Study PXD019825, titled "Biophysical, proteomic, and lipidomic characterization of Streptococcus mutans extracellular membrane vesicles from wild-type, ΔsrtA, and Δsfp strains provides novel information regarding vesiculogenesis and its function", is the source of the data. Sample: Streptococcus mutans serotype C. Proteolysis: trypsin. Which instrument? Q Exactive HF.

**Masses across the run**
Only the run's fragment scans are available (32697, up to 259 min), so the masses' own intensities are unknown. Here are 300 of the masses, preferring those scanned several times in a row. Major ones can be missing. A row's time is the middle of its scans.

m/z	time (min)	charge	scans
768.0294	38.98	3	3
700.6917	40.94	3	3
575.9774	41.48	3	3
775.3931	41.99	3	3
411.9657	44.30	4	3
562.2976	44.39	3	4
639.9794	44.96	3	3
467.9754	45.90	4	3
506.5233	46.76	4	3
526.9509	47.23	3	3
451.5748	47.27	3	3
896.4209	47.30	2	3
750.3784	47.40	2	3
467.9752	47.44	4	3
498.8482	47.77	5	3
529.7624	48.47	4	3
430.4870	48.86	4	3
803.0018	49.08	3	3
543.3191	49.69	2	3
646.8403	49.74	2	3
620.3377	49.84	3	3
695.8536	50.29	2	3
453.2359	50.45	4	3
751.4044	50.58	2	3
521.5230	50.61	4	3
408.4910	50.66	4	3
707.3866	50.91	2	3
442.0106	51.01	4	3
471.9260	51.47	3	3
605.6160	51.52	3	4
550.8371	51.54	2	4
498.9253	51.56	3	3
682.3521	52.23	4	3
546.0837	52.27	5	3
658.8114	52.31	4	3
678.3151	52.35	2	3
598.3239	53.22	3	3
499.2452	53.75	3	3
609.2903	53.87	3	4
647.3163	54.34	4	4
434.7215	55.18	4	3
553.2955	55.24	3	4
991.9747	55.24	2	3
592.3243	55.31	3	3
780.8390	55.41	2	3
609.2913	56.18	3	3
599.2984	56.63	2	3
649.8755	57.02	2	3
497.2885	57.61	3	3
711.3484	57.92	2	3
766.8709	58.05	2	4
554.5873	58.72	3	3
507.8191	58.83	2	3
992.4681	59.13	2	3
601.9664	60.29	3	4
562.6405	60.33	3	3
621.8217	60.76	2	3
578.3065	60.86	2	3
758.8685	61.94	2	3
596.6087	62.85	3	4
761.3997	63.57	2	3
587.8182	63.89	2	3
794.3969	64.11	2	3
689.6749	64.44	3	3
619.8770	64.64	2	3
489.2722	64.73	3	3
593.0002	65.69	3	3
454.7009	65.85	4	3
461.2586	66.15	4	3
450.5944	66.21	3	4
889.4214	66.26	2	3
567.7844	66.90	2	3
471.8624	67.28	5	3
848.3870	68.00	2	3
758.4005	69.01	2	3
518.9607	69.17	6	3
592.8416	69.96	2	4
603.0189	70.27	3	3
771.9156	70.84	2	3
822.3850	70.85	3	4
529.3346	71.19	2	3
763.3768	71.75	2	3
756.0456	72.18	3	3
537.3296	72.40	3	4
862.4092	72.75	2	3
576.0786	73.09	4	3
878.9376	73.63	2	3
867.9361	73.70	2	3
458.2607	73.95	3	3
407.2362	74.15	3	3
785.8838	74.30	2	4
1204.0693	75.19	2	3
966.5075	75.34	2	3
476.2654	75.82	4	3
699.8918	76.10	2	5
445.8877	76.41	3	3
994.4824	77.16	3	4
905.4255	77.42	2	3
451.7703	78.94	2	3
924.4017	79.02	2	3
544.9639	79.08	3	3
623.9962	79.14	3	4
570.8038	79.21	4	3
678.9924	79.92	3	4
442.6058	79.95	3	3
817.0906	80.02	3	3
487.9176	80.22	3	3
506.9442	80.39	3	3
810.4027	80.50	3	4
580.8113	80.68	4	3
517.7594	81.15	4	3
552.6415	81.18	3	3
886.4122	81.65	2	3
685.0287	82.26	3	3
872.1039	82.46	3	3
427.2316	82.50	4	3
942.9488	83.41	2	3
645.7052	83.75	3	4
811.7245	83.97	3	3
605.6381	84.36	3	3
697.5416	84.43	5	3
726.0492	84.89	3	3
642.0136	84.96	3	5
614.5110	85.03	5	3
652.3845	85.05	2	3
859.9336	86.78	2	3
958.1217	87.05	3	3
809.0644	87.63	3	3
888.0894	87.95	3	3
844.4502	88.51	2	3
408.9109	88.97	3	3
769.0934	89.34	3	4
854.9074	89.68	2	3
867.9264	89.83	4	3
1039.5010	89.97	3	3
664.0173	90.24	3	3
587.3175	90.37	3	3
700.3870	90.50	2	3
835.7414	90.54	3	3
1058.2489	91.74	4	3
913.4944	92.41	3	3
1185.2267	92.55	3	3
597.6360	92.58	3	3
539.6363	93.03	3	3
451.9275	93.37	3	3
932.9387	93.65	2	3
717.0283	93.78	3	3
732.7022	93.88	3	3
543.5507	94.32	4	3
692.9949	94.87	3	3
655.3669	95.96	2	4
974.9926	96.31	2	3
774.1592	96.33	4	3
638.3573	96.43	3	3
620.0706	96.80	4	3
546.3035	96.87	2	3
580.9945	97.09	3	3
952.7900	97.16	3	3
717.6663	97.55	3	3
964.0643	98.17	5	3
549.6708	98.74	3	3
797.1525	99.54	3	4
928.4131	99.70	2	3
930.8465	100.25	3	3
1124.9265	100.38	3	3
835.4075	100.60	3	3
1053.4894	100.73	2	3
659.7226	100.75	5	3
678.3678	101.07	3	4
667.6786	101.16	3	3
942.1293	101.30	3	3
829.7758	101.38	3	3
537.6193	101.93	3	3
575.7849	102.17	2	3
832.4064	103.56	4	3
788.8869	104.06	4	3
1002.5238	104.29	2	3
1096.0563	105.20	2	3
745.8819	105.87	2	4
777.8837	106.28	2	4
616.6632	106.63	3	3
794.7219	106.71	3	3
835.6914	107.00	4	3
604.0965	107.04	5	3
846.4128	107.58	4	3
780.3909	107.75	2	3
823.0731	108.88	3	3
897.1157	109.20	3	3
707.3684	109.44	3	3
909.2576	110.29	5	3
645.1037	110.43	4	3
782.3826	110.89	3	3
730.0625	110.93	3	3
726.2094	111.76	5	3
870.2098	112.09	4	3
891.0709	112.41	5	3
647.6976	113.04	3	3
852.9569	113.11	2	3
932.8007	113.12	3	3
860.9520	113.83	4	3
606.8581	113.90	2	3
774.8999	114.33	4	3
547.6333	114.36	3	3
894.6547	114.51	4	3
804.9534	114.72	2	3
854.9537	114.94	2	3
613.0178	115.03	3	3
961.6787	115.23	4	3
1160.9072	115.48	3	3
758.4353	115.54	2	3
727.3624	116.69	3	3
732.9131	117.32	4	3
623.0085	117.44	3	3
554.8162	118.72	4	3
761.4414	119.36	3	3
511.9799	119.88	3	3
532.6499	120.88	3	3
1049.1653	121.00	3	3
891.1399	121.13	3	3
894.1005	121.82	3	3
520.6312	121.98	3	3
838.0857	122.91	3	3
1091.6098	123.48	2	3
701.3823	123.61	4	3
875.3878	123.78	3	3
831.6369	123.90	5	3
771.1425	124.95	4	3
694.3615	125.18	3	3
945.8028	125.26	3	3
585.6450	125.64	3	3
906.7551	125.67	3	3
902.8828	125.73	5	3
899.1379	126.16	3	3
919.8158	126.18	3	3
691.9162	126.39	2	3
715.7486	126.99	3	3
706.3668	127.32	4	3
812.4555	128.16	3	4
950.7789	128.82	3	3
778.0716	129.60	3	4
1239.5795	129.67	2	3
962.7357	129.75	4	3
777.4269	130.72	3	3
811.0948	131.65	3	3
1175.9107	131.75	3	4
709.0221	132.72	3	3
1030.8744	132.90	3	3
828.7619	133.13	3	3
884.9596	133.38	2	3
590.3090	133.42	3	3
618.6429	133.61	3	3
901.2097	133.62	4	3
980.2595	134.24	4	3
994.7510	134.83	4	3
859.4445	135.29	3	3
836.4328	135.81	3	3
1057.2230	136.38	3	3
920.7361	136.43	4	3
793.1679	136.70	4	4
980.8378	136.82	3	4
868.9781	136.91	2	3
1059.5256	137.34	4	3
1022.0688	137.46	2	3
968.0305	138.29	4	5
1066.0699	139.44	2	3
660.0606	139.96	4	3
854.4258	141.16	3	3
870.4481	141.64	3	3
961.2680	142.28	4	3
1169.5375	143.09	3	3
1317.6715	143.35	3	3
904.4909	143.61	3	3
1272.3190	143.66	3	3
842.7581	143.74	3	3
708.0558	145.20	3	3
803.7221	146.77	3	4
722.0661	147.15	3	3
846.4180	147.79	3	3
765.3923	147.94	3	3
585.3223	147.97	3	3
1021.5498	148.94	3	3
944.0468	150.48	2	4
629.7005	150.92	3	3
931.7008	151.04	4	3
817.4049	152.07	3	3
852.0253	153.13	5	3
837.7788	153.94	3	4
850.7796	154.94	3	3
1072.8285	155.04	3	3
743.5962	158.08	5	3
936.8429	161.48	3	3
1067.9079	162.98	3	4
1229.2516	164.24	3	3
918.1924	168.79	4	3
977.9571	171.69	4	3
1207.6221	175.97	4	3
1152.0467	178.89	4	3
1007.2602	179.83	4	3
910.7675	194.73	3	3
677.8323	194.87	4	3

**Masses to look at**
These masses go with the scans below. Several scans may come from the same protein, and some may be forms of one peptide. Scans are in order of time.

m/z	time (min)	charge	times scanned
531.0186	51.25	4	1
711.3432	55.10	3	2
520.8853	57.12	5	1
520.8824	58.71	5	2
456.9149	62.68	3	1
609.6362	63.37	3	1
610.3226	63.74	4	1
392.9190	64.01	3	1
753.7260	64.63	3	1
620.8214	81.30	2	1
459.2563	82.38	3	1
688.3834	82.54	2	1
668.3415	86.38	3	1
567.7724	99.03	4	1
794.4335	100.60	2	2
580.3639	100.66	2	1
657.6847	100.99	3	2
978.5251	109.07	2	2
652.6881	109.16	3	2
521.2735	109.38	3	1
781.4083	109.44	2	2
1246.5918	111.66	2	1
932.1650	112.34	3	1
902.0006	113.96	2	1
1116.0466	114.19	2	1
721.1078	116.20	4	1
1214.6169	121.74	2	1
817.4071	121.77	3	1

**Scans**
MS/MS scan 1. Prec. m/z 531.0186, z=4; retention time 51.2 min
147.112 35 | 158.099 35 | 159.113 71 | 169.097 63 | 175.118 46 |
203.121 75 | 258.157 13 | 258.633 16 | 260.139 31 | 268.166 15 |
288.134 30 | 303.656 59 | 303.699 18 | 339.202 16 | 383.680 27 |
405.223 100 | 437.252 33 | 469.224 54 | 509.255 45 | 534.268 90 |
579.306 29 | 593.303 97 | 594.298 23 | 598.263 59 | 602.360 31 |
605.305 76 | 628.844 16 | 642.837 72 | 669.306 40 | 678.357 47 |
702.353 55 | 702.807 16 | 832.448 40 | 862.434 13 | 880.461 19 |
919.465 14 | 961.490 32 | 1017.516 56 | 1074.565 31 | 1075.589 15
Interpretation: ISVHINDTHPAVAPAEFM[Oxidation]R
Estimated confidence: 0.99
From: Alpha-1,4 glucan phosphorylase (IGS65_001035, A0AAX1K3M9)
Explained peaks:
175.118  y1
258.157  y2-CH4SO
268.166  PAV internal
339.202  PAVA internal
383.680  y6++
405.223  y3-CH4SO
437.252  b4
469.224  y3
509.255  b9++
534.268  y4-CH4SO
593.303  b11++
598.263  y4
605.305  y5-CH4SO
642.837  b12++
669.306  y5
678.357  b13++
702.353  y6-CH4SO
862.434  b8-H2O
880.461  b8
1017.516  b9

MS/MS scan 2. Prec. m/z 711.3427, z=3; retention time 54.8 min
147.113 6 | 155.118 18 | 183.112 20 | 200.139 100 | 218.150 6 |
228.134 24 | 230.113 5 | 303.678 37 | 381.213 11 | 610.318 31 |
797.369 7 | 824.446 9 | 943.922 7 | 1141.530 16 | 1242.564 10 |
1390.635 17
Interpretation: NIANSDKFTSDDTITQYAK
Estimated confidence: 0.90
From: Alpha-1,4 glucan phosphorylase (IGS65_001035, A0AAX1K3M9)
Explained peaks:
147.113  y1
200.139  a2
218.150  y2
228.134  b2
230.113  TQ internal
381.213  y3
610.318  y5
824.446  y7
1141.530  y10
1242.564  y11

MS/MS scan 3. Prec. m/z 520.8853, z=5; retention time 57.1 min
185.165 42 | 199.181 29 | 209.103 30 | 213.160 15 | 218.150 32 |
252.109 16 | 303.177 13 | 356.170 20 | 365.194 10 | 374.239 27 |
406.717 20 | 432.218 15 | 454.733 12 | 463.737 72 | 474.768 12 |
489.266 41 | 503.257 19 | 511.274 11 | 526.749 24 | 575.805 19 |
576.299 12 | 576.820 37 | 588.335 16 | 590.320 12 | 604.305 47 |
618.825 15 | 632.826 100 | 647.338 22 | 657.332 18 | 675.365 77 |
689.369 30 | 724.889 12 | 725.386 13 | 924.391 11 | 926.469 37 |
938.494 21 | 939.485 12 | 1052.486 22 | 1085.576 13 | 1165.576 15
Interpretation: IVKDNQIHMANLAIIGGHSVN[Deamidated]GVAK
Estimated confidence: 0.99
From: Alpha-1,4 glucan phosphorylase (IGS65_001035, A0AAX1K3M9)
Explained peaks:
185.165  a2
213.160  b2
218.150  y2
252.109  GGH internal
365.194  IGGH internal
374.239  y4
406.717  y8++
454.733  y10-H2O++
463.737  y10++
474.768  b8++
489.266  y5
511.274  y11-H2O++
575.805  b10++
576.820  y12++
588.335  y6
632.826  b11++
675.365  y7
689.369  b12++
724.889  b13++
725.386  b13++ 13C
926.469  y10

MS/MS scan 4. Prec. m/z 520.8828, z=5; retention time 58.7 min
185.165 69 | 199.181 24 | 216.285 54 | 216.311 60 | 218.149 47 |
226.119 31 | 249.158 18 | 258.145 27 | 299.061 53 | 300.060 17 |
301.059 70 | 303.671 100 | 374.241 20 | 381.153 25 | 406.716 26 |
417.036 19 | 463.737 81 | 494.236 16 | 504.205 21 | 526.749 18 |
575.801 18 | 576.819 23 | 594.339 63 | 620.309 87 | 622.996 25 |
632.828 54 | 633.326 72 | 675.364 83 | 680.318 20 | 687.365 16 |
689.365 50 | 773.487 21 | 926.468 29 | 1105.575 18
Same precursor as scan 3, but 2 min later. Recurring here: scan 3's b12++, y2, y4, y7, y8++, y10, y10++ and y12++.
Interpretation: IVKDNQIHMANLAIIGGHSVN[Deamidated]GVAK
Estimated confidence: 0.85
Alternative assignments: other, probability 0.15
From: Alpha-1,4 glucan phosphorylase (IGS65_001035, A0AAX1K3M9)
Explained peaks:
185.165  a2
218.149  y2
374.241  y4
406.716  y8++
463.737  y10++
575.801  b10++
576.819  y12++
632.828  b11++
633.326  b11++ 13C
675.364  y7
689.365  b12++
926.468  y10
1105.575  b21-NH3++

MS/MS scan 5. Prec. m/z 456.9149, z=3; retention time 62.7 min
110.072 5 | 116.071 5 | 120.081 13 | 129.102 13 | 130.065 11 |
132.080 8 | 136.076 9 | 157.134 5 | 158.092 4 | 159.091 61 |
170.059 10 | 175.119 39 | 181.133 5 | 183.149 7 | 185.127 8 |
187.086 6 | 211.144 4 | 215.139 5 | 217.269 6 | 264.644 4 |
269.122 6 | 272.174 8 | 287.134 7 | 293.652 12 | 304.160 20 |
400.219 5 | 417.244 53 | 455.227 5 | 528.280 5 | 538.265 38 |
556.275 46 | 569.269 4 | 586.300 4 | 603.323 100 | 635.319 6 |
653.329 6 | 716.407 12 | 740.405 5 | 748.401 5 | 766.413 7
Interpretation: KYYTPLWLER
Estimated confidence: 0.99
From: Alpha-1,4 glucan phosphorylase (IGS65_001035, A0AAX1K3M9)
Explained peaks:
136.076  immonium Y
158.092  y1-NH3
159.091  immonium W
175.119  y1
183.149  PL-CO internal
211.144  PL internal
287.134  y2-NH3
293.652  y4-NH3++
304.160  y2
400.219  y3-NH3
417.244  y3
455.227  b3
528.280  a4
538.265  b4-H2O
556.275  b4
586.300  y4-NH3
603.323  y4
635.319  b5-H2O
653.329  b5
716.407  y5
748.401  b6-H2O
766.413  b6

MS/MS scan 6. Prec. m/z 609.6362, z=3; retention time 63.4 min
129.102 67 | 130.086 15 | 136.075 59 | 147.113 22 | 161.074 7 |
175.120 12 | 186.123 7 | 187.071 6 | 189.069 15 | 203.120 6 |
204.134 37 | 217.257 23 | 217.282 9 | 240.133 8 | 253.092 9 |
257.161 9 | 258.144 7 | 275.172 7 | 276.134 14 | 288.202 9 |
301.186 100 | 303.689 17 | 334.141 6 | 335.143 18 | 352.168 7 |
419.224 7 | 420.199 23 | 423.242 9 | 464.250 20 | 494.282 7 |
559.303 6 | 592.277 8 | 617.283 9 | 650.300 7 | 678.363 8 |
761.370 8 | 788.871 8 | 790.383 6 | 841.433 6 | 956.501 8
Interpretation: KEDTLHDFYTLYPGK
Estimated confidence: 0.99
From: Alpha-1,4 glucan phosphorylase (IGS65_001035, A0AAX1K3M9)
Explained peaks:
129.102  y1-H2O
130.086  y1-NH3
136.075  immonium Y
147.113  y1
186.123  y2-H2O
204.134  y2
240.133  b2-H2O
253.092  HD internal
258.144  b2
301.186  y3
420.199  b7++
464.250  y4

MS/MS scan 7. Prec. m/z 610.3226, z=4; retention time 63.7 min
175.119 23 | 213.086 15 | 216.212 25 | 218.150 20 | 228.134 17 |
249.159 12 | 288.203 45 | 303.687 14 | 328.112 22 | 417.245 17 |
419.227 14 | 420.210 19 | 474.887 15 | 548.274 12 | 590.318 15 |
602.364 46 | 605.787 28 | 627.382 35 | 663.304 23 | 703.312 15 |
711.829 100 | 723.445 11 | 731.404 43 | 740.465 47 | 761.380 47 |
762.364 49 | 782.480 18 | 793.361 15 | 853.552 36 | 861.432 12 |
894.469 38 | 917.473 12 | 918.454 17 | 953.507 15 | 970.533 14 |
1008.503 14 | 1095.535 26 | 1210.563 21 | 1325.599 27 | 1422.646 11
Interpretation: VKNITAILYPDDSNYEGKELR
Estimated confidence: 0.90
From: Alpha-1,4 glucan phosphorylase (IGS65_001035, A0AAX1K3M9)
Explained peaks:
175.119  y1
213.086  PD internal
228.134  NI internal
288.203  y2
328.112  PDD internal
417.245  y3
474.887  y12+++
548.274  y9++
602.364  y5
605.787  y10++
627.382  b6
663.304  y11++
703.312  y12-NH3++
711.829  y12++
723.445  b7-NH3
731.404  y6
740.465  b7
793.361  y13++
853.552  b8
894.469  y7
1008.503  y8
1095.535  y9
1210.563  y10
1325.599  y11
1422.646  y12
Further peaks fit a co-eluting peptide: VDKIVLNMGVGDAVSNAK, charge 3, m/z 610.66; its peaks: y2 218.150, y4 419.227, y8 761.380, b7 782.480, y10 917.473, b9 970.533

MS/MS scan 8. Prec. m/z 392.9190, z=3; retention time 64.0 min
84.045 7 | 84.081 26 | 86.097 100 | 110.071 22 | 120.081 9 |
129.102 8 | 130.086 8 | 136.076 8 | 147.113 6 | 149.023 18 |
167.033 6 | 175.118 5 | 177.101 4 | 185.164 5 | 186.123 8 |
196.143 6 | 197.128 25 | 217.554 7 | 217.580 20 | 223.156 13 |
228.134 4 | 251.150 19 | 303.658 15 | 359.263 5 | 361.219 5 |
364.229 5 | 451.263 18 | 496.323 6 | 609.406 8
Interpretation: QLLNVLHIVK
Estimated confidence: 0.90
From: Alpha-1,4 glucan phosphorylase (IGS65_001035, A0AAX1K3M9)
Explained peaks:
84.045  immonium Q-NH3
84.081  immonium K-NH3
86.097  immonium L/I
110.071  immonium H
129.102  y1-H2O
130.086  y1-NH3
147.113  y1
223.156  LH-CO internal
228.134  LN internal
251.150  LH internal
359.263  y3
451.263  b4-H2O
496.323  y4
609.406  y5

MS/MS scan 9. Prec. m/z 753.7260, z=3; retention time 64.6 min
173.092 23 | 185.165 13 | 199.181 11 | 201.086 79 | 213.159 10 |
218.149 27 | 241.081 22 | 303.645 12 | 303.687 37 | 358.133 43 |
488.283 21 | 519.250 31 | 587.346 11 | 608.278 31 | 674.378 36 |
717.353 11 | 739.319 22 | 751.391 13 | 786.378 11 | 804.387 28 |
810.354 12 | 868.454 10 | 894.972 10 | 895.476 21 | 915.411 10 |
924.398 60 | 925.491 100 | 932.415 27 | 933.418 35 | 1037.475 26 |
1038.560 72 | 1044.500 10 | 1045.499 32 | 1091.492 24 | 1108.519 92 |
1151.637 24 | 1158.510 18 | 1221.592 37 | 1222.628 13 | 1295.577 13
Interpretation: DNQIHMANLAIIGGHSVNGVAK
Estimated confidence: 0.99
From: Alpha-1,4 glucan phosphorylase (IGS65_001035, A0AAX1K3M9)
Explained peaks:
218.149  y2
358.133  b3
488.283  y5
519.250  b9++
587.346  y6
608.278  b5
674.378  y7
739.319  b6
810.354  b7
868.454  y9
894.972  y18++
895.476  y18++ 13C
924.398  b8
925.491  y10
1037.475  b9
1038.560  y11
1091.492  b10-NH3
1108.519  b10
1151.637  y12
1221.592  b11

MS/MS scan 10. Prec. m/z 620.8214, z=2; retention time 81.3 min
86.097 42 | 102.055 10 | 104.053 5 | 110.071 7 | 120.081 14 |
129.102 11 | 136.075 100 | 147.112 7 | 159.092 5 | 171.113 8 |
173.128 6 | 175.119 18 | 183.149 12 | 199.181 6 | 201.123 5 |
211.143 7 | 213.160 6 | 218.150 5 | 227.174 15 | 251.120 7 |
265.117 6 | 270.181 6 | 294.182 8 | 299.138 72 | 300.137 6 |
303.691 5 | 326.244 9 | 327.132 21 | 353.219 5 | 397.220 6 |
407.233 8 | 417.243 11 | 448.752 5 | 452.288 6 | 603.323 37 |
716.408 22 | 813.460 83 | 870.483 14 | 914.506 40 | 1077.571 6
Against scan 5, this peptide measures about 128.09 Da lighter. Shared peaks include that scan's y1, y3, y4 and y5. Moved by the same mass: that scan's b3 to 327.132 (b2 here).
Interpretation: YYTPLWLER
Estimated confidence: 0.99
From: Alpha-1,4 glucan phosphorylase (IGS65_001035, A0AAX1K3M9)
Explained peaks:
86.097  immonium L/I
102.055  immonium E
136.075  immonium Y
159.092  immonium W
175.119  y1
183.149  PL-CO internal
211.143  PL internal
265.117  YT internal
299.138  a2
327.132  b2
397.220  PLW internal
407.233  y6++
417.243  y3
448.752  y7-H2O++
603.323  y4
716.408  y5
813.460  y6
914.506  y7
1077.571  y8

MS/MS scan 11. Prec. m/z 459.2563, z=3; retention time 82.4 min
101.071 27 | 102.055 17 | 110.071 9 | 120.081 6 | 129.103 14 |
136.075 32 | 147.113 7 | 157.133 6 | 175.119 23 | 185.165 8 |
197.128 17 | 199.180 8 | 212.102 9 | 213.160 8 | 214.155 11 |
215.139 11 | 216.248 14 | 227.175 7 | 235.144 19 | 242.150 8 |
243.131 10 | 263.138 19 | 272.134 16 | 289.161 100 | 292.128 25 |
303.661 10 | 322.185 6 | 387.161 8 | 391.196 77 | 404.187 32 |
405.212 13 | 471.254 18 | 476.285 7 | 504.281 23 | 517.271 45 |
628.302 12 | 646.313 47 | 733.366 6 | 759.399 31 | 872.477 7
Interpretation: VYQIILEIDNR
Estimated confidence: 0.99
From: Alpha-1,4 glucan phosphorylase (IGS65_001035, A0AAX1K3M9)
Explained peaks:
101.071  immonium Q
102.055  immonium E
136.075  immonium Y
175.119  y1
199.180  II-CO internal
214.155  QI-CO internal
215.139  LE-CO internal
227.175  II internal
235.144  a2
242.150  QI internal
243.131  LE internal
263.138  b2
272.134  y2-NH3
289.161  y2
292.128  YQ internal
387.161  y3-NH3
391.196  b3
404.187  y3
405.212  YQI internal
476.285  a4
504.281  b4
517.271  y4
628.302  y5-H2O
646.313  y5
759.399  y6
872.477  y7

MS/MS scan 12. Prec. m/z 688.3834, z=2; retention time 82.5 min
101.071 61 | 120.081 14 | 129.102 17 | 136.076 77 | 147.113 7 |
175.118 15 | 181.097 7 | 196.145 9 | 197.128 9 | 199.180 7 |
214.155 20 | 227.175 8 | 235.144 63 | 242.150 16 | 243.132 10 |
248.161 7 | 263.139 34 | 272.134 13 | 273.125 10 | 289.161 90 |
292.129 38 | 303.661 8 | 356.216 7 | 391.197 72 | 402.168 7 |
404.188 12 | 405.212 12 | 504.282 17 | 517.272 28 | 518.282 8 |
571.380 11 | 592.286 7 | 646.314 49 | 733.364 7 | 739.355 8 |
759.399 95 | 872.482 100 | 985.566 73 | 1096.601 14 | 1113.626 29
The same neutral mass as scan 11, at another charge and at about the same time. The peaks in common include that scan's b4, y1, y2, y3, y4, y5, y6 and y7.
Interpretation: VYQIILEIDNR
Estimated confidence: 0.99
From: Alpha-1,4 glucan phosphorylase (IGS65_001035, A0AAX1K3M9)
Explained peaks:
101.071  immonium Q
136.076  immonium Y
175.118  y1
199.180  II-CO internal
214.155  QI-CO internal
227.175  II internal
235.144  a2
242.150  QI internal
243.132  LE internal
263.139  b2
272.134  y2-NH3
289.161  y2
292.129  YQ internal
356.216  ILE internal
391.197  b3
404.188  y3
405.212  YQI internal
504.282  b4
517.272  y4
646.314  y5
759.399  y6
872.482  y7
985.566  y8
1096.601  y9-NH3
1113.626  y9

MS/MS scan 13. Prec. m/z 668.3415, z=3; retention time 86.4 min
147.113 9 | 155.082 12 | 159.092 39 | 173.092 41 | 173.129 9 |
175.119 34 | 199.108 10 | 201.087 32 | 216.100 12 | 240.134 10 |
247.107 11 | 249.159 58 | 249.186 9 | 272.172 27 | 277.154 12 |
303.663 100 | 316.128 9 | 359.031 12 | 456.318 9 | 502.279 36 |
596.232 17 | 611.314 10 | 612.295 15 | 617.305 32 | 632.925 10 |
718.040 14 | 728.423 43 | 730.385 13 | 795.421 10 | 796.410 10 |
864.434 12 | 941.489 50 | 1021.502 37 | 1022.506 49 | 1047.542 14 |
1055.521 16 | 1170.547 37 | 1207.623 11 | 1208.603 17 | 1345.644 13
Interpretation: LYWELKDNPNLDMVPR
Estimated confidence: 0.99
From: Alpha-1,4 glucan phosphorylase (IGS65_001035, A0AAX1K3M9)
Explained peaks:
159.092  immonium W
175.119  y1
249.159  a2
272.172  y2
277.154  b2
502.279  y4
617.305  y5
730.385  y6
941.489  y8
1055.521  y9
1170.547  y10

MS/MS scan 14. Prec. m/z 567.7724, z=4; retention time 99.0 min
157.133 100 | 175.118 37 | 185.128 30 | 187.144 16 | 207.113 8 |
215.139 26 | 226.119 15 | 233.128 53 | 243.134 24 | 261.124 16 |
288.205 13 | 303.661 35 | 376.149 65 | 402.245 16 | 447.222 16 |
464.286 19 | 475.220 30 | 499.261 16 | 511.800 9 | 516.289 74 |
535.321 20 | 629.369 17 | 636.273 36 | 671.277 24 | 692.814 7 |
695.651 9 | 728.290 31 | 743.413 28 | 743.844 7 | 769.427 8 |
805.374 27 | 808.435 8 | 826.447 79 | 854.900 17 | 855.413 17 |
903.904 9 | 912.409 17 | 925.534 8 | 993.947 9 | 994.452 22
Interpretation: AIPYDVPQIGFGNDNINNLR and a calcium ion in place of two protons (+37.947 Da), position not fixed by the fragments
Estimated confidence: 0.90
From: Alpha-1,4 glucan phosphorylase (IGS65_001035, A0AAX1K3M9)
Explained peaks:
157.133  a2
175.118  y1
185.128  b2
226.119  PQ internal
233.128  PY-CO internal
261.124  PY internal
288.205  y2
376.149  PYD internal
402.245  y3
475.220  PYDV internal
499.261  y4-NH3
516.289  y4
629.369  y5
636.273  y11++
692.814  y12++
743.413  y6
805.374  y14++
854.900  y15++
903.904  y16-NH3++
912.409  y16++
993.947  y17++

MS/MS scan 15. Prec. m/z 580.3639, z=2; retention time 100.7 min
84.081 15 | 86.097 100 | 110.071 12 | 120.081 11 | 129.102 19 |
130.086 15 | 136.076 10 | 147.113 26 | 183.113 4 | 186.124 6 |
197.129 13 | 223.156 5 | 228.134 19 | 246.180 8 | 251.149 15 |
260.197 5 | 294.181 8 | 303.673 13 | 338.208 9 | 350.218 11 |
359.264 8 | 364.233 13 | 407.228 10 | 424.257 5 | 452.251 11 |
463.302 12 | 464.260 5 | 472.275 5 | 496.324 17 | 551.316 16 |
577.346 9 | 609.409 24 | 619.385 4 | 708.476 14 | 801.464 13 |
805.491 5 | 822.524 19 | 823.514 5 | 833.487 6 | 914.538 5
Against scan 8, the neutral mass is about 17.02 Da lighter. Recurring here: that scan's y1, y3, y4 and y5.
Interpretation: [Gln->pyro-Glu]-QLLNVLHIVK
Estimated confidence: 0.99
From: Alpha-1,4 glucan phosphorylase (IGS65_001035, A0AAX1K3M9)
Explained peaks:
84.081  immonium K-NH3
86.097  immonium L/I
110.071  immonium H
129.102  y1-H2O
130.086  y1-NH3
147.113  y1
197.129  a2
223.156  LH-CO internal
228.134  LN internal
246.180  y2
251.149  LH internal
338.208  b3
350.218  VLH internal
359.264  y3
364.233  LHI internal
424.257  a4
452.251  b4
463.302  VLHI internal
464.260  NVLH internal
496.324  y4
551.316  b5
609.409  y5
708.476  y6
801.464  b7
805.491  y7-NH3
822.524  y7
914.538  b8

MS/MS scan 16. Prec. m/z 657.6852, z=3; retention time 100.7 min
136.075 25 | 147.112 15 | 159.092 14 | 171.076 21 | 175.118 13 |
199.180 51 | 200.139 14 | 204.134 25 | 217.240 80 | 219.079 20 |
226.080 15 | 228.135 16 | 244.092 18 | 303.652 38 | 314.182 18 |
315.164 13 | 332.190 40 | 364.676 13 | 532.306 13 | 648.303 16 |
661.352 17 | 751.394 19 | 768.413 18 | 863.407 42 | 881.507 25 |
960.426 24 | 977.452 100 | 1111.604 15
Interpretation: IINELANLINSDESLQGK
Estimated confidence: 0.99
From: Alpha-1,4 glucan phosphorylase (IGS65_001035, A0AAX1K3M9)
Explained peaks:
147.112  y1
199.180  a2
200.139  IN-CO internal
204.134  y2
226.080  NE-H2O internal
228.135  IN internal
244.092  NE internal
314.182  y3-H2O
315.164  y3-NH3
332.190  y3
532.306  y5
661.352  y6
751.394  y14++
768.413  b7
863.407  y8
881.507  b8
960.426  y9-NH3
977.452  y9

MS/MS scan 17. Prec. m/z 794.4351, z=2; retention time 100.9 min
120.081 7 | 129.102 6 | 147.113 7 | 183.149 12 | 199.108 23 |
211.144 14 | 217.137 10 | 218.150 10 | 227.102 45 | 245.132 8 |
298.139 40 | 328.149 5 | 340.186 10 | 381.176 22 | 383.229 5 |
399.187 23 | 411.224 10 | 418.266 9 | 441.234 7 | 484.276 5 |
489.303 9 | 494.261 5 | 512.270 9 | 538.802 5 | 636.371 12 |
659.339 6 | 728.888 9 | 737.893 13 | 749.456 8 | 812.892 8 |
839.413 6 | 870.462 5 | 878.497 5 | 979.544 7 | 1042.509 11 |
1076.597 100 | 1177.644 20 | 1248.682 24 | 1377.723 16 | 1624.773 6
Interpretation: IPEATPTELFASLAK
Estimated confidence: 0.99
From: Alpha-1,4 glucan phosphorylase (IGS65_001035, A0AAX1K3M9)
Explained peaks:
120.081  immonium F
129.102  y1-H2O
147.113  y1
183.149  a2
199.108  TP internal
211.144  b2
218.150  y2
227.102  PE internal
298.139  PEA internal
328.149  PTE internal
340.186  b3
383.229  a4
399.187  PEAT internal
411.224  b4
418.266  y4
441.234  PTEL internal
484.276  a5
489.303  y5
494.261  b5-H2O
512.270  b5
538.802  y10++
636.371  y6
659.339  PTELFA internal
728.888  y14-H2O++
737.893  y14++
749.456  y7
839.413  b8
878.497  y8
979.544  y9
1076.597  y10
1177.644  y11
1248.682  y12
1377.723  y13

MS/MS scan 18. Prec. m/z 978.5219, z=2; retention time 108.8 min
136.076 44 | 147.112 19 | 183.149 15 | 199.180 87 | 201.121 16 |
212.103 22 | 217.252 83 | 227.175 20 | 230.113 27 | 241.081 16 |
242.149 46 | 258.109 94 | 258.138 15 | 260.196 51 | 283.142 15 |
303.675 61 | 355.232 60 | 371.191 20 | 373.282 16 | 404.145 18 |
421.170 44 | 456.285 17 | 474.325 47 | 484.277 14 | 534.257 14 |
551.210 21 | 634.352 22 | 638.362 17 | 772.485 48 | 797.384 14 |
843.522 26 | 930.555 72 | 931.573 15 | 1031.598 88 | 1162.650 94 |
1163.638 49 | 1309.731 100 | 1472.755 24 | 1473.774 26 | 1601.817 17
Interpretation: LIQEYFMTSAGLQTIIK
Estimated confidence: 0.90
From: Alpha-1,4 glucan phosphorylase (IGS65_001035, A0AAX1K3M9)
Explained peaks:
136.076  immonium Y
147.112  y1
199.180  a2
212.103  QT-H2O internal
227.175  b2
230.113  QT internal
242.149  IQ internal
258.109  QE internal
260.196  y2
355.232  b3
371.191  IQE internal
373.282  y3
421.170  QEY internal
474.325  y4
484.277  b4
534.257  IQEY internal
772.485  y7
843.522  y8
930.555  y9
1031.598  y10
1162.650  y11
1309.731  y12
1472.755  y13
1601.817  y14

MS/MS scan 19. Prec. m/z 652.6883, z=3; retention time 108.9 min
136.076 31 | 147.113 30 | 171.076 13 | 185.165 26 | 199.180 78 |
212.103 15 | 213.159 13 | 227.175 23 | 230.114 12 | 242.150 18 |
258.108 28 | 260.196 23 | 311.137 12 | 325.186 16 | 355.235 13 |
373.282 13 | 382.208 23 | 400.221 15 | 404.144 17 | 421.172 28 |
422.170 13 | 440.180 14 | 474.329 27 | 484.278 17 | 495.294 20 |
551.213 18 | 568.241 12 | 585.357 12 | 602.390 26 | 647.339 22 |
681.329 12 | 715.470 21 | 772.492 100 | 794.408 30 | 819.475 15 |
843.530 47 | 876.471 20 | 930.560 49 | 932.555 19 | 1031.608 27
Same neutral mass as scan 18, in a different charge state and at about the same time. Recurring here: that scan's y1, y2, y3, y4, y7, y8, y9 and y10.
Interpretation: LIQEYFMTSAGLQTIIK
Estimated confidence: 0.99
From: Alpha-1,4 glucan phosphorylase (IGS65_001035, A0AAX1K3M9)
Explained peaks:
136.076  immonium Y
147.113  y1
199.180  a2
212.103  QT-H2O internal
227.175  b2
230.114  QT internal
242.150  IQ internal
258.108  QE internal
260.196  y2
311.137  YF internal
355.235  b3
373.282  y3
400.221  GLQT internal
421.172  QEY internal
422.170  EYF-H2O internal
440.180  EYF internal
474.329  y4
484.278  b4
568.241  QEYF internal
585.357  y5-NH3
602.390  y5
647.339  b5
715.470  y6
772.492  y7
794.408  b6
843.530  y8
930.560  y9
1031.608  y10

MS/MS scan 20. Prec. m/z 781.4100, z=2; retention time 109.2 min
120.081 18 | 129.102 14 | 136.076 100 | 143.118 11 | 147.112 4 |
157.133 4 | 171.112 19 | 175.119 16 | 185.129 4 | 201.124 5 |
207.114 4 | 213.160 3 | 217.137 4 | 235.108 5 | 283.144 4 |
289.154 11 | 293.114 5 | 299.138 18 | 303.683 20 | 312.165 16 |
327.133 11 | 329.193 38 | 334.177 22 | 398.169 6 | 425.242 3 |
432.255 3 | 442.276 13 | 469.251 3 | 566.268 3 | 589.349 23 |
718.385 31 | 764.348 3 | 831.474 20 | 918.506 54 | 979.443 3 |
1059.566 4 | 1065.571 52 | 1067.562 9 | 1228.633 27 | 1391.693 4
Interpretation: VAYYFSIEFLPGR
Estimated confidence: 0.99
From: Alpha-1,4 glucan phosphorylase (IGS65_001035, A0AAX1K3M9)
Explained peaks:
120.081  immonium F
136.076  immonium Y
143.118  a2
171.112  b2
175.119  y1
201.124  SI internal
207.114  AY-CO internal
235.108  AY internal
299.138  YY-CO internal
312.165  y3-NH3
327.133  YY internal
329.193  y3
334.177  b3
398.169  AYY internal
442.276  y4
589.349  y5
718.385  y6
831.474  y7
918.506  y8
1065.571  y9
1228.633  y10
1391.693  y11

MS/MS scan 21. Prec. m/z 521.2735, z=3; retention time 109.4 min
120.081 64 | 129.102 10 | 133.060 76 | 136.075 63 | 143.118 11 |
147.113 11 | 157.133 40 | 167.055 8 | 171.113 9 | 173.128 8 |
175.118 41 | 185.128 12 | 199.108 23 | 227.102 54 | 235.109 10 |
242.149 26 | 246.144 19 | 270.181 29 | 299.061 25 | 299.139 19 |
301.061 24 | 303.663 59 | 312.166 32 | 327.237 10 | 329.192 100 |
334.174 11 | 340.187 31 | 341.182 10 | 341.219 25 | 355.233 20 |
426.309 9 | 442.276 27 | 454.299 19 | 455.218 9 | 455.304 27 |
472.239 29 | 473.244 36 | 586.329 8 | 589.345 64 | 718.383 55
The same neutral mass as scan 20, at another charge and at about the same time. Shared peaks include scan 20's b2, b3, y1, y3, y4, y5 and y6.
Interpretation: VAYYFSIEFLPGR
Estimated confidence: 0.99
From: Alpha-1,4 glucan phosphorylase (IGS65_001035, A0AAX1K3M9)
Explained peaks:
120.081  immonium F
136.075  immonium Y
143.118  a2
171.113  b2
175.118  y1
235.109  AY internal
312.166  y3-NH3
329.192  y3
334.174  b3
442.276  y4
589.345  y5
718.383  y6

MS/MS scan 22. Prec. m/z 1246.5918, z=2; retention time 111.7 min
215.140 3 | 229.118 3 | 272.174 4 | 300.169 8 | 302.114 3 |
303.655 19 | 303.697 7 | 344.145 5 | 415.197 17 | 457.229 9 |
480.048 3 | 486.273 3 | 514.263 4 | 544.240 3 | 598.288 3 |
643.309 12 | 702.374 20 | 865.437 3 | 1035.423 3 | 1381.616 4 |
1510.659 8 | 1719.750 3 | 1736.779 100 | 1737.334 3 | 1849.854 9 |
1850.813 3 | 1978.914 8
Interpretation: LWDVEIPEEC[Carbamidomethyl]ELNYPTLESR
Estimated confidence: 0.90
From: Alpha-1,4 glucan phosphorylase (IGS65_001035, A0AAX1K3M9)
Explained peaks:
215.140  TL internal
229.118  VE internal
272.174  a2
300.169  b2
302.114  WD internal
344.145  DVE internal
415.197  b3
457.229  DVEI internal
486.273  y4-H2O
514.263  b4
643.309  b5
702.374  y6
865.437  y7
1381.616  y11
1510.659  y12
1719.750  y14-NH3
1736.779  y14
1849.854  y15
1978.914  y16

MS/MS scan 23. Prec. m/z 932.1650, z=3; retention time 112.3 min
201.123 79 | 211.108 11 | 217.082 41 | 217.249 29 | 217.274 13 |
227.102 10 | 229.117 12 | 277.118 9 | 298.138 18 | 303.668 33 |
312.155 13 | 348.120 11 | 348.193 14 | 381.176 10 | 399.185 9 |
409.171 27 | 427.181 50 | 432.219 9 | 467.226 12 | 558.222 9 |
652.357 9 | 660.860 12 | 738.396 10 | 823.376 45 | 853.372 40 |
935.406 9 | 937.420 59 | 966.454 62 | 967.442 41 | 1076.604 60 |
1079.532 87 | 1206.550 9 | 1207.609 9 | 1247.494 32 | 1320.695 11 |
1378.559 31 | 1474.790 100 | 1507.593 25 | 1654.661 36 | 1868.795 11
Interpretation: DTLHEEQLIKIPEATPTELFASLAK
Estimated confidence: 0.90
From: Alpha-1,4 glucan phosphorylase (IGS65_001035, A0AAX1K3M9)
Explained peaks:
201.123  y2-NH3
217.082  b2
227.102  PE internal
298.138  PEA internal
312.155  b3-H2O
399.185  PEAT internal
427.181  b7++
467.226  b4
652.357  b11-NH3++
660.860  b11++
853.372  b7
966.454  b8
1076.604  y10
1079.532  b9
1207.609  b10
1320.695  b11
1474.790  y14

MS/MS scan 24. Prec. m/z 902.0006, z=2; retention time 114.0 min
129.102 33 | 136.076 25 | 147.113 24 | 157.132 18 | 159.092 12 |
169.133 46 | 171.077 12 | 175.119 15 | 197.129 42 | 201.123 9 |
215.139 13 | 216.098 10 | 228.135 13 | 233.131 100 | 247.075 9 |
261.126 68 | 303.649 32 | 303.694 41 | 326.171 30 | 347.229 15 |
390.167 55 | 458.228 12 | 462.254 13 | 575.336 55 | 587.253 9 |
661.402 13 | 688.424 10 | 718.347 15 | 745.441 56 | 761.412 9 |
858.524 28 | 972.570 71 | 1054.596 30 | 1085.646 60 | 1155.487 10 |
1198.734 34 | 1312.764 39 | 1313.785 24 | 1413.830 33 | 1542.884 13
Interpretation: M[Oxidation]LETNLLNLGILDTVK
Estimated confidence: 0.99
From: Alpha-1,4 glucan phosphorylase (IGS65_001035, A0AAX1K3M9)
Explained peaks:
129.102  y1-H2O
147.113  y1
197.129  b2-CH4SO
201.123  TV internal
216.098  TN internal
228.135  NL internal
233.131  a2
261.126  b2
326.171  b3-CH4SO
347.229  y3
390.167  b3
462.254  y4
575.336  y5
587.253  b5-H2O
688.424  y6
718.347  b6
745.441  y7
858.524  y8
972.570  y9
1085.646  y10
1198.734  y11
1312.764  y12
1413.830  y13
1542.884  y14

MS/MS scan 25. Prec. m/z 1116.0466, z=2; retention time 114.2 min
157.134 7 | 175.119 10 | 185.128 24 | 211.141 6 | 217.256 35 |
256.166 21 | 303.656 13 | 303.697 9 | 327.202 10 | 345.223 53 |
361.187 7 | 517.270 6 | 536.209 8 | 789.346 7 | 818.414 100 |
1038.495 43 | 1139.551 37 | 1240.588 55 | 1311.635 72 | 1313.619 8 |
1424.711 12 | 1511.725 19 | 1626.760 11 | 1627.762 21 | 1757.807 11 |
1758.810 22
Interpretation: LAAAFMDSLATTGYPGFGN[Deamidated]GLR
Estimated confidence: 0.99
From: Alpha-1,4 glucan phosphorylase (IGS65_001035, A0AAX1K3M9)
Explained peaks:
157.134  a2
175.119  y1
185.128  b2
256.166  b3
327.202  b4
345.223  y3
361.187  AAAF internal
517.270  y5
789.346  b8-H2O
818.414  y8
1038.495  y10
1139.551  y11
1240.588  y12
1311.635  y13
1424.711  y14
1511.725  y15
1626.760  y16
1757.807  y17
1758.810  y17 13C

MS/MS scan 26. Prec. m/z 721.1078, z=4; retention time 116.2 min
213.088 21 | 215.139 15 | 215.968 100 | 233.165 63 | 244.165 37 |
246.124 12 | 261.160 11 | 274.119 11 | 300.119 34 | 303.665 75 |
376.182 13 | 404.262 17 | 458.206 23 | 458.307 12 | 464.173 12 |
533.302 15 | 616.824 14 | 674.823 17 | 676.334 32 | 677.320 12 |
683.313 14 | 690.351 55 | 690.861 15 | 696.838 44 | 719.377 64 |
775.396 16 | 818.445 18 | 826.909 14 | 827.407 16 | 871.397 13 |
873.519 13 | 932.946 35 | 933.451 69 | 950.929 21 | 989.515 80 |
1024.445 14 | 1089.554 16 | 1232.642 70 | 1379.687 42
Interpretation: IVDGYQVELPDSWFGSVGNVWETRK
Estimated confidence: 0.90
From: Alpha-1,4 glucan phosphorylase (IGS65_001035, A0AAX1K3M9)
Explained peaks:
213.088  PD internal
246.124  SW-CO internal
274.119  SW internal
300.119  PDS internal
404.262  y3
464.173  DGYQ internal
533.302  y4
616.824  y11++
676.334  b6
690.351  y12++
719.377  y5
775.396  b7
818.445  y6
826.909  y14++
827.407  y14++ 13C
932.946  y16++
933.451  y16++ 13C
989.515  y8
1232.642  y11
1379.687  y12

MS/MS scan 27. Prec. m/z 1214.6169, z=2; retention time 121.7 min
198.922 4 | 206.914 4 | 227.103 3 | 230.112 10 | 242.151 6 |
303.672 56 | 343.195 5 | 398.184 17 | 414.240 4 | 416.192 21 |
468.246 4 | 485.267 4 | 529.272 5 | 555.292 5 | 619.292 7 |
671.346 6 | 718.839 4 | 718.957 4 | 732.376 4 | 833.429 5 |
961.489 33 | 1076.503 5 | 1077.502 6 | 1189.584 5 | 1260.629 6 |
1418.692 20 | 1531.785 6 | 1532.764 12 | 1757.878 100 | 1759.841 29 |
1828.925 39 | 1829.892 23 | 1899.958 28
Interpretation: WTQIAAPELSAALDQTIGNSWR
Estimated confidence: 0.99
From: Alpha-1,4 glucan phosphorylase (IGS65_001035, A0AAX1K3M9)
Explained peaks:
227.103  PE internal
230.112  TQ internal
242.151  QI internal
343.195  TQI internal
398.184  b3-H2O
416.192  b3
529.272  b4
619.292  y5
671.346  b6
732.376  y6
833.429  y7
961.489  y8
1076.503  y9
1077.502  y9 13C
1189.584  y10
1260.629  y11
1418.692  y13
1531.785  y14
1757.878  y16
1828.925  y17
1899.958  y18

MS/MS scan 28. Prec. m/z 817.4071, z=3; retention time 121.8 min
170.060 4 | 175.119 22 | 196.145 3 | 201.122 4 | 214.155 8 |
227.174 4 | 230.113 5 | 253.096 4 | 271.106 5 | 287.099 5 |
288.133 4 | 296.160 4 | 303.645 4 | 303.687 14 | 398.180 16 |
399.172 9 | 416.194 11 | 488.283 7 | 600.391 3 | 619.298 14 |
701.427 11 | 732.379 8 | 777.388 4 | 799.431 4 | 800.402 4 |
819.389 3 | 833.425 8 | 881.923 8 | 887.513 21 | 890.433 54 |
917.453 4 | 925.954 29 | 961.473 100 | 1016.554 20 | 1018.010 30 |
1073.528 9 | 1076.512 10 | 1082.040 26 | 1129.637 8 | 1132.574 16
Against scan 27, this peptide measures about 21.98 Da heavier. Shared peaks include that scan's b3, y5, y6, y7, y8 and y9.
Interpretation: WTQIAAPELSAALDQTIGNSWR plus a sodium ion in place of a proton (+21.982 Da), site not determined
Estimated confidence: 0.90
From: Alpha-1,4 glucan phosphorylase (IGS65_001035, A0AAX1K3M9)
Explained peaks:
175.119  y1
201.122  LS internal
230.113  TQ internal
288.133  b2
398.180  b3-H2O
399.172  b3-NH3
416.194  b3
619.298  y5
732.379  y6
833.425  y7
881.923  y16-NH3++
890.433  y16++
917.453  y17-NH3++
925.954  y17++
961.473  y8
1018.010  y19++
1073.528  y20-NH3++
1076.512  y9
1082.040  y20++
1132.574  y21++

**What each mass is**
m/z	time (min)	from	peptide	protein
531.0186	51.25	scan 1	ISVHINDTHPAVAPAEFM[Oxidation]R	Alpha-1,4 glucan phosphorylase (A0AAX1K3M9)
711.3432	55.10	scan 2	NIANSDKFTSDDTITQYAK	Alpha-1,4 glucan phosphorylase (A0AAX1K3M9)
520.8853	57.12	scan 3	IVKDNQIHMANLAIIGGHSVN[Deamidated]GVAK	Alpha-1,4 glucan phosphorylase (A0AAX1K3M9)
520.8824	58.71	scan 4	IVKDNQIHMANLAIIGGHSVN[Deamidated]GVAK	Alpha-1,4 glucan phosphorylase (A0AAX1K3M9)
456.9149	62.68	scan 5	KYYTPLWLER	Alpha-1,4 glucan phosphorylase (A0AAX1K3M9)
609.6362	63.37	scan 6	KEDTLHDFYTLYPGK	Alpha-1,4 glucan phosphorylase (A0AAX1K3M9)
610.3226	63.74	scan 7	VKNITAILYPDDSNYEGKELR	Alpha-1,4 glucan phosphorylase (A0AAX1K3M9)
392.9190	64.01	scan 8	QLLNVLHIVK	Alpha-1,4 glucan phosphorylase (A0AAX1K3M9)
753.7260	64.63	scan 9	DNQIHMANLAIIGGHSVNGVAK	Alpha-1,4 glucan phosphorylase (A0AAX1K3M9)
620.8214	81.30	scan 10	YYTPLWLER	Alpha-1,4 glucan phosphorylase (A0AAX1K3M9)
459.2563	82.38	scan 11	VYQIILEIDNR	Alpha-1,4 glucan phosphorylase (A0AAX1K3M9)
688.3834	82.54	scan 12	VYQIILEIDNR	Alpha-1,4 glucan phosphorylase (A0AAX1K3M9)
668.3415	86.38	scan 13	LYWELKDNPNLDMVPR	Alpha-1,4 glucan phosphorylase (A0AAX1K3M9)
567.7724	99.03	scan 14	AIPYDVPQIGFGNDNINNLR with a calcium ion in place of two protons (+37.947 Da); the site is not settled	Alpha-1,4 glucan phosphorylase (A0AAX1K3M9)
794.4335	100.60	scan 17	IPEATPTELFASLAK	Alpha-1,4 glucan phosphorylase (A0AAX1K3M9)
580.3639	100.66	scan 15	[Gln->pyro-Glu]-QLLNVLHIVK	Alpha-1,4 glucan phosphorylase (A0AAX1K3M9)
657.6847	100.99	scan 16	IINELANLINSDESLQGK	Alpha-1,4 glucan phosphorylase (A0AAX1K3M9)
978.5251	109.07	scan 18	LIQEYFMTSAGLQTIIK	Alpha-1,4 glucan phosphorylase (A0AAX1K3M9)
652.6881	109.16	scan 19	LIQEYFMTSAGLQTIIK	Alpha-1,4 glucan phosphorylase (A0AAX1K3M9)
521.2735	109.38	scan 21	VAYYFSIEFLPGR	Alpha-1,4 glucan phosphorylase (A0AAX1K3M9)
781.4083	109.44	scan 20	VAYYFSIEFLPGR	Alpha-1,4 glucan phosphorylase (A0AAX1K3M9)
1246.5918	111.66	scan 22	LWDVEIPEEC[Carbamidomethyl]ELNYPTLESR	Alpha-1,4 glucan phosphorylase (A0AAX1K3M9)
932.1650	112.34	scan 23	DTLHEEQLIKIPEATPTELFASLAK	Alpha-1,4 glucan phosphorylase (A0AAX1K3M9)
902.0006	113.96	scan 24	M[Oxidation]LETNLLNLGILDTVK	Alpha-1,4 glucan phosphorylase (A0AAX1K3M9)
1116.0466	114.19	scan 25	LAAAFMDSLATTGYPGFGN[Deamidated]GLR	Alpha-1,4 glucan phosphorylase (A0AAX1K3M9)
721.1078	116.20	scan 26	IVDGYQVELPDSWFGSVGNVWETRK	Alpha-1,4 glucan phosphorylase (A0AAX1K3M9)
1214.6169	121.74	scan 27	WTQIAAPELSAALDQTIGNSWR	Alpha-1,4 glucan phosphorylase (A0AAX1K3M9)
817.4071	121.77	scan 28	WTQIAAPELSAALDQTIGNSWR + a sodium ion in place of a proton (+21.982 Da) (site open)	Alpha-1,4 glucan phosphorylase (A0AAX1K3M9)

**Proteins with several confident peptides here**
- Scans 1, 2, 3, 4, 5, 6, 7, 8, 9, 10, 11, 12, 13, 14, 15, 16, 17, 18, 19, 20, 21, 22, 23, 24, 25, 26, 27 and 28: 22 peptides of Alpha-1,4 glucan phosphorylase (IGS65_001035, A0AAX1K3M9). These scans cover residues 14-38, 42-51, 62-90, 120-141, 151-175, 210-249, 252-289, 305-323, 371-381, 401-425, 432-446, 459-480, 544-569, 590-607 and 773-791 of its 798 residues.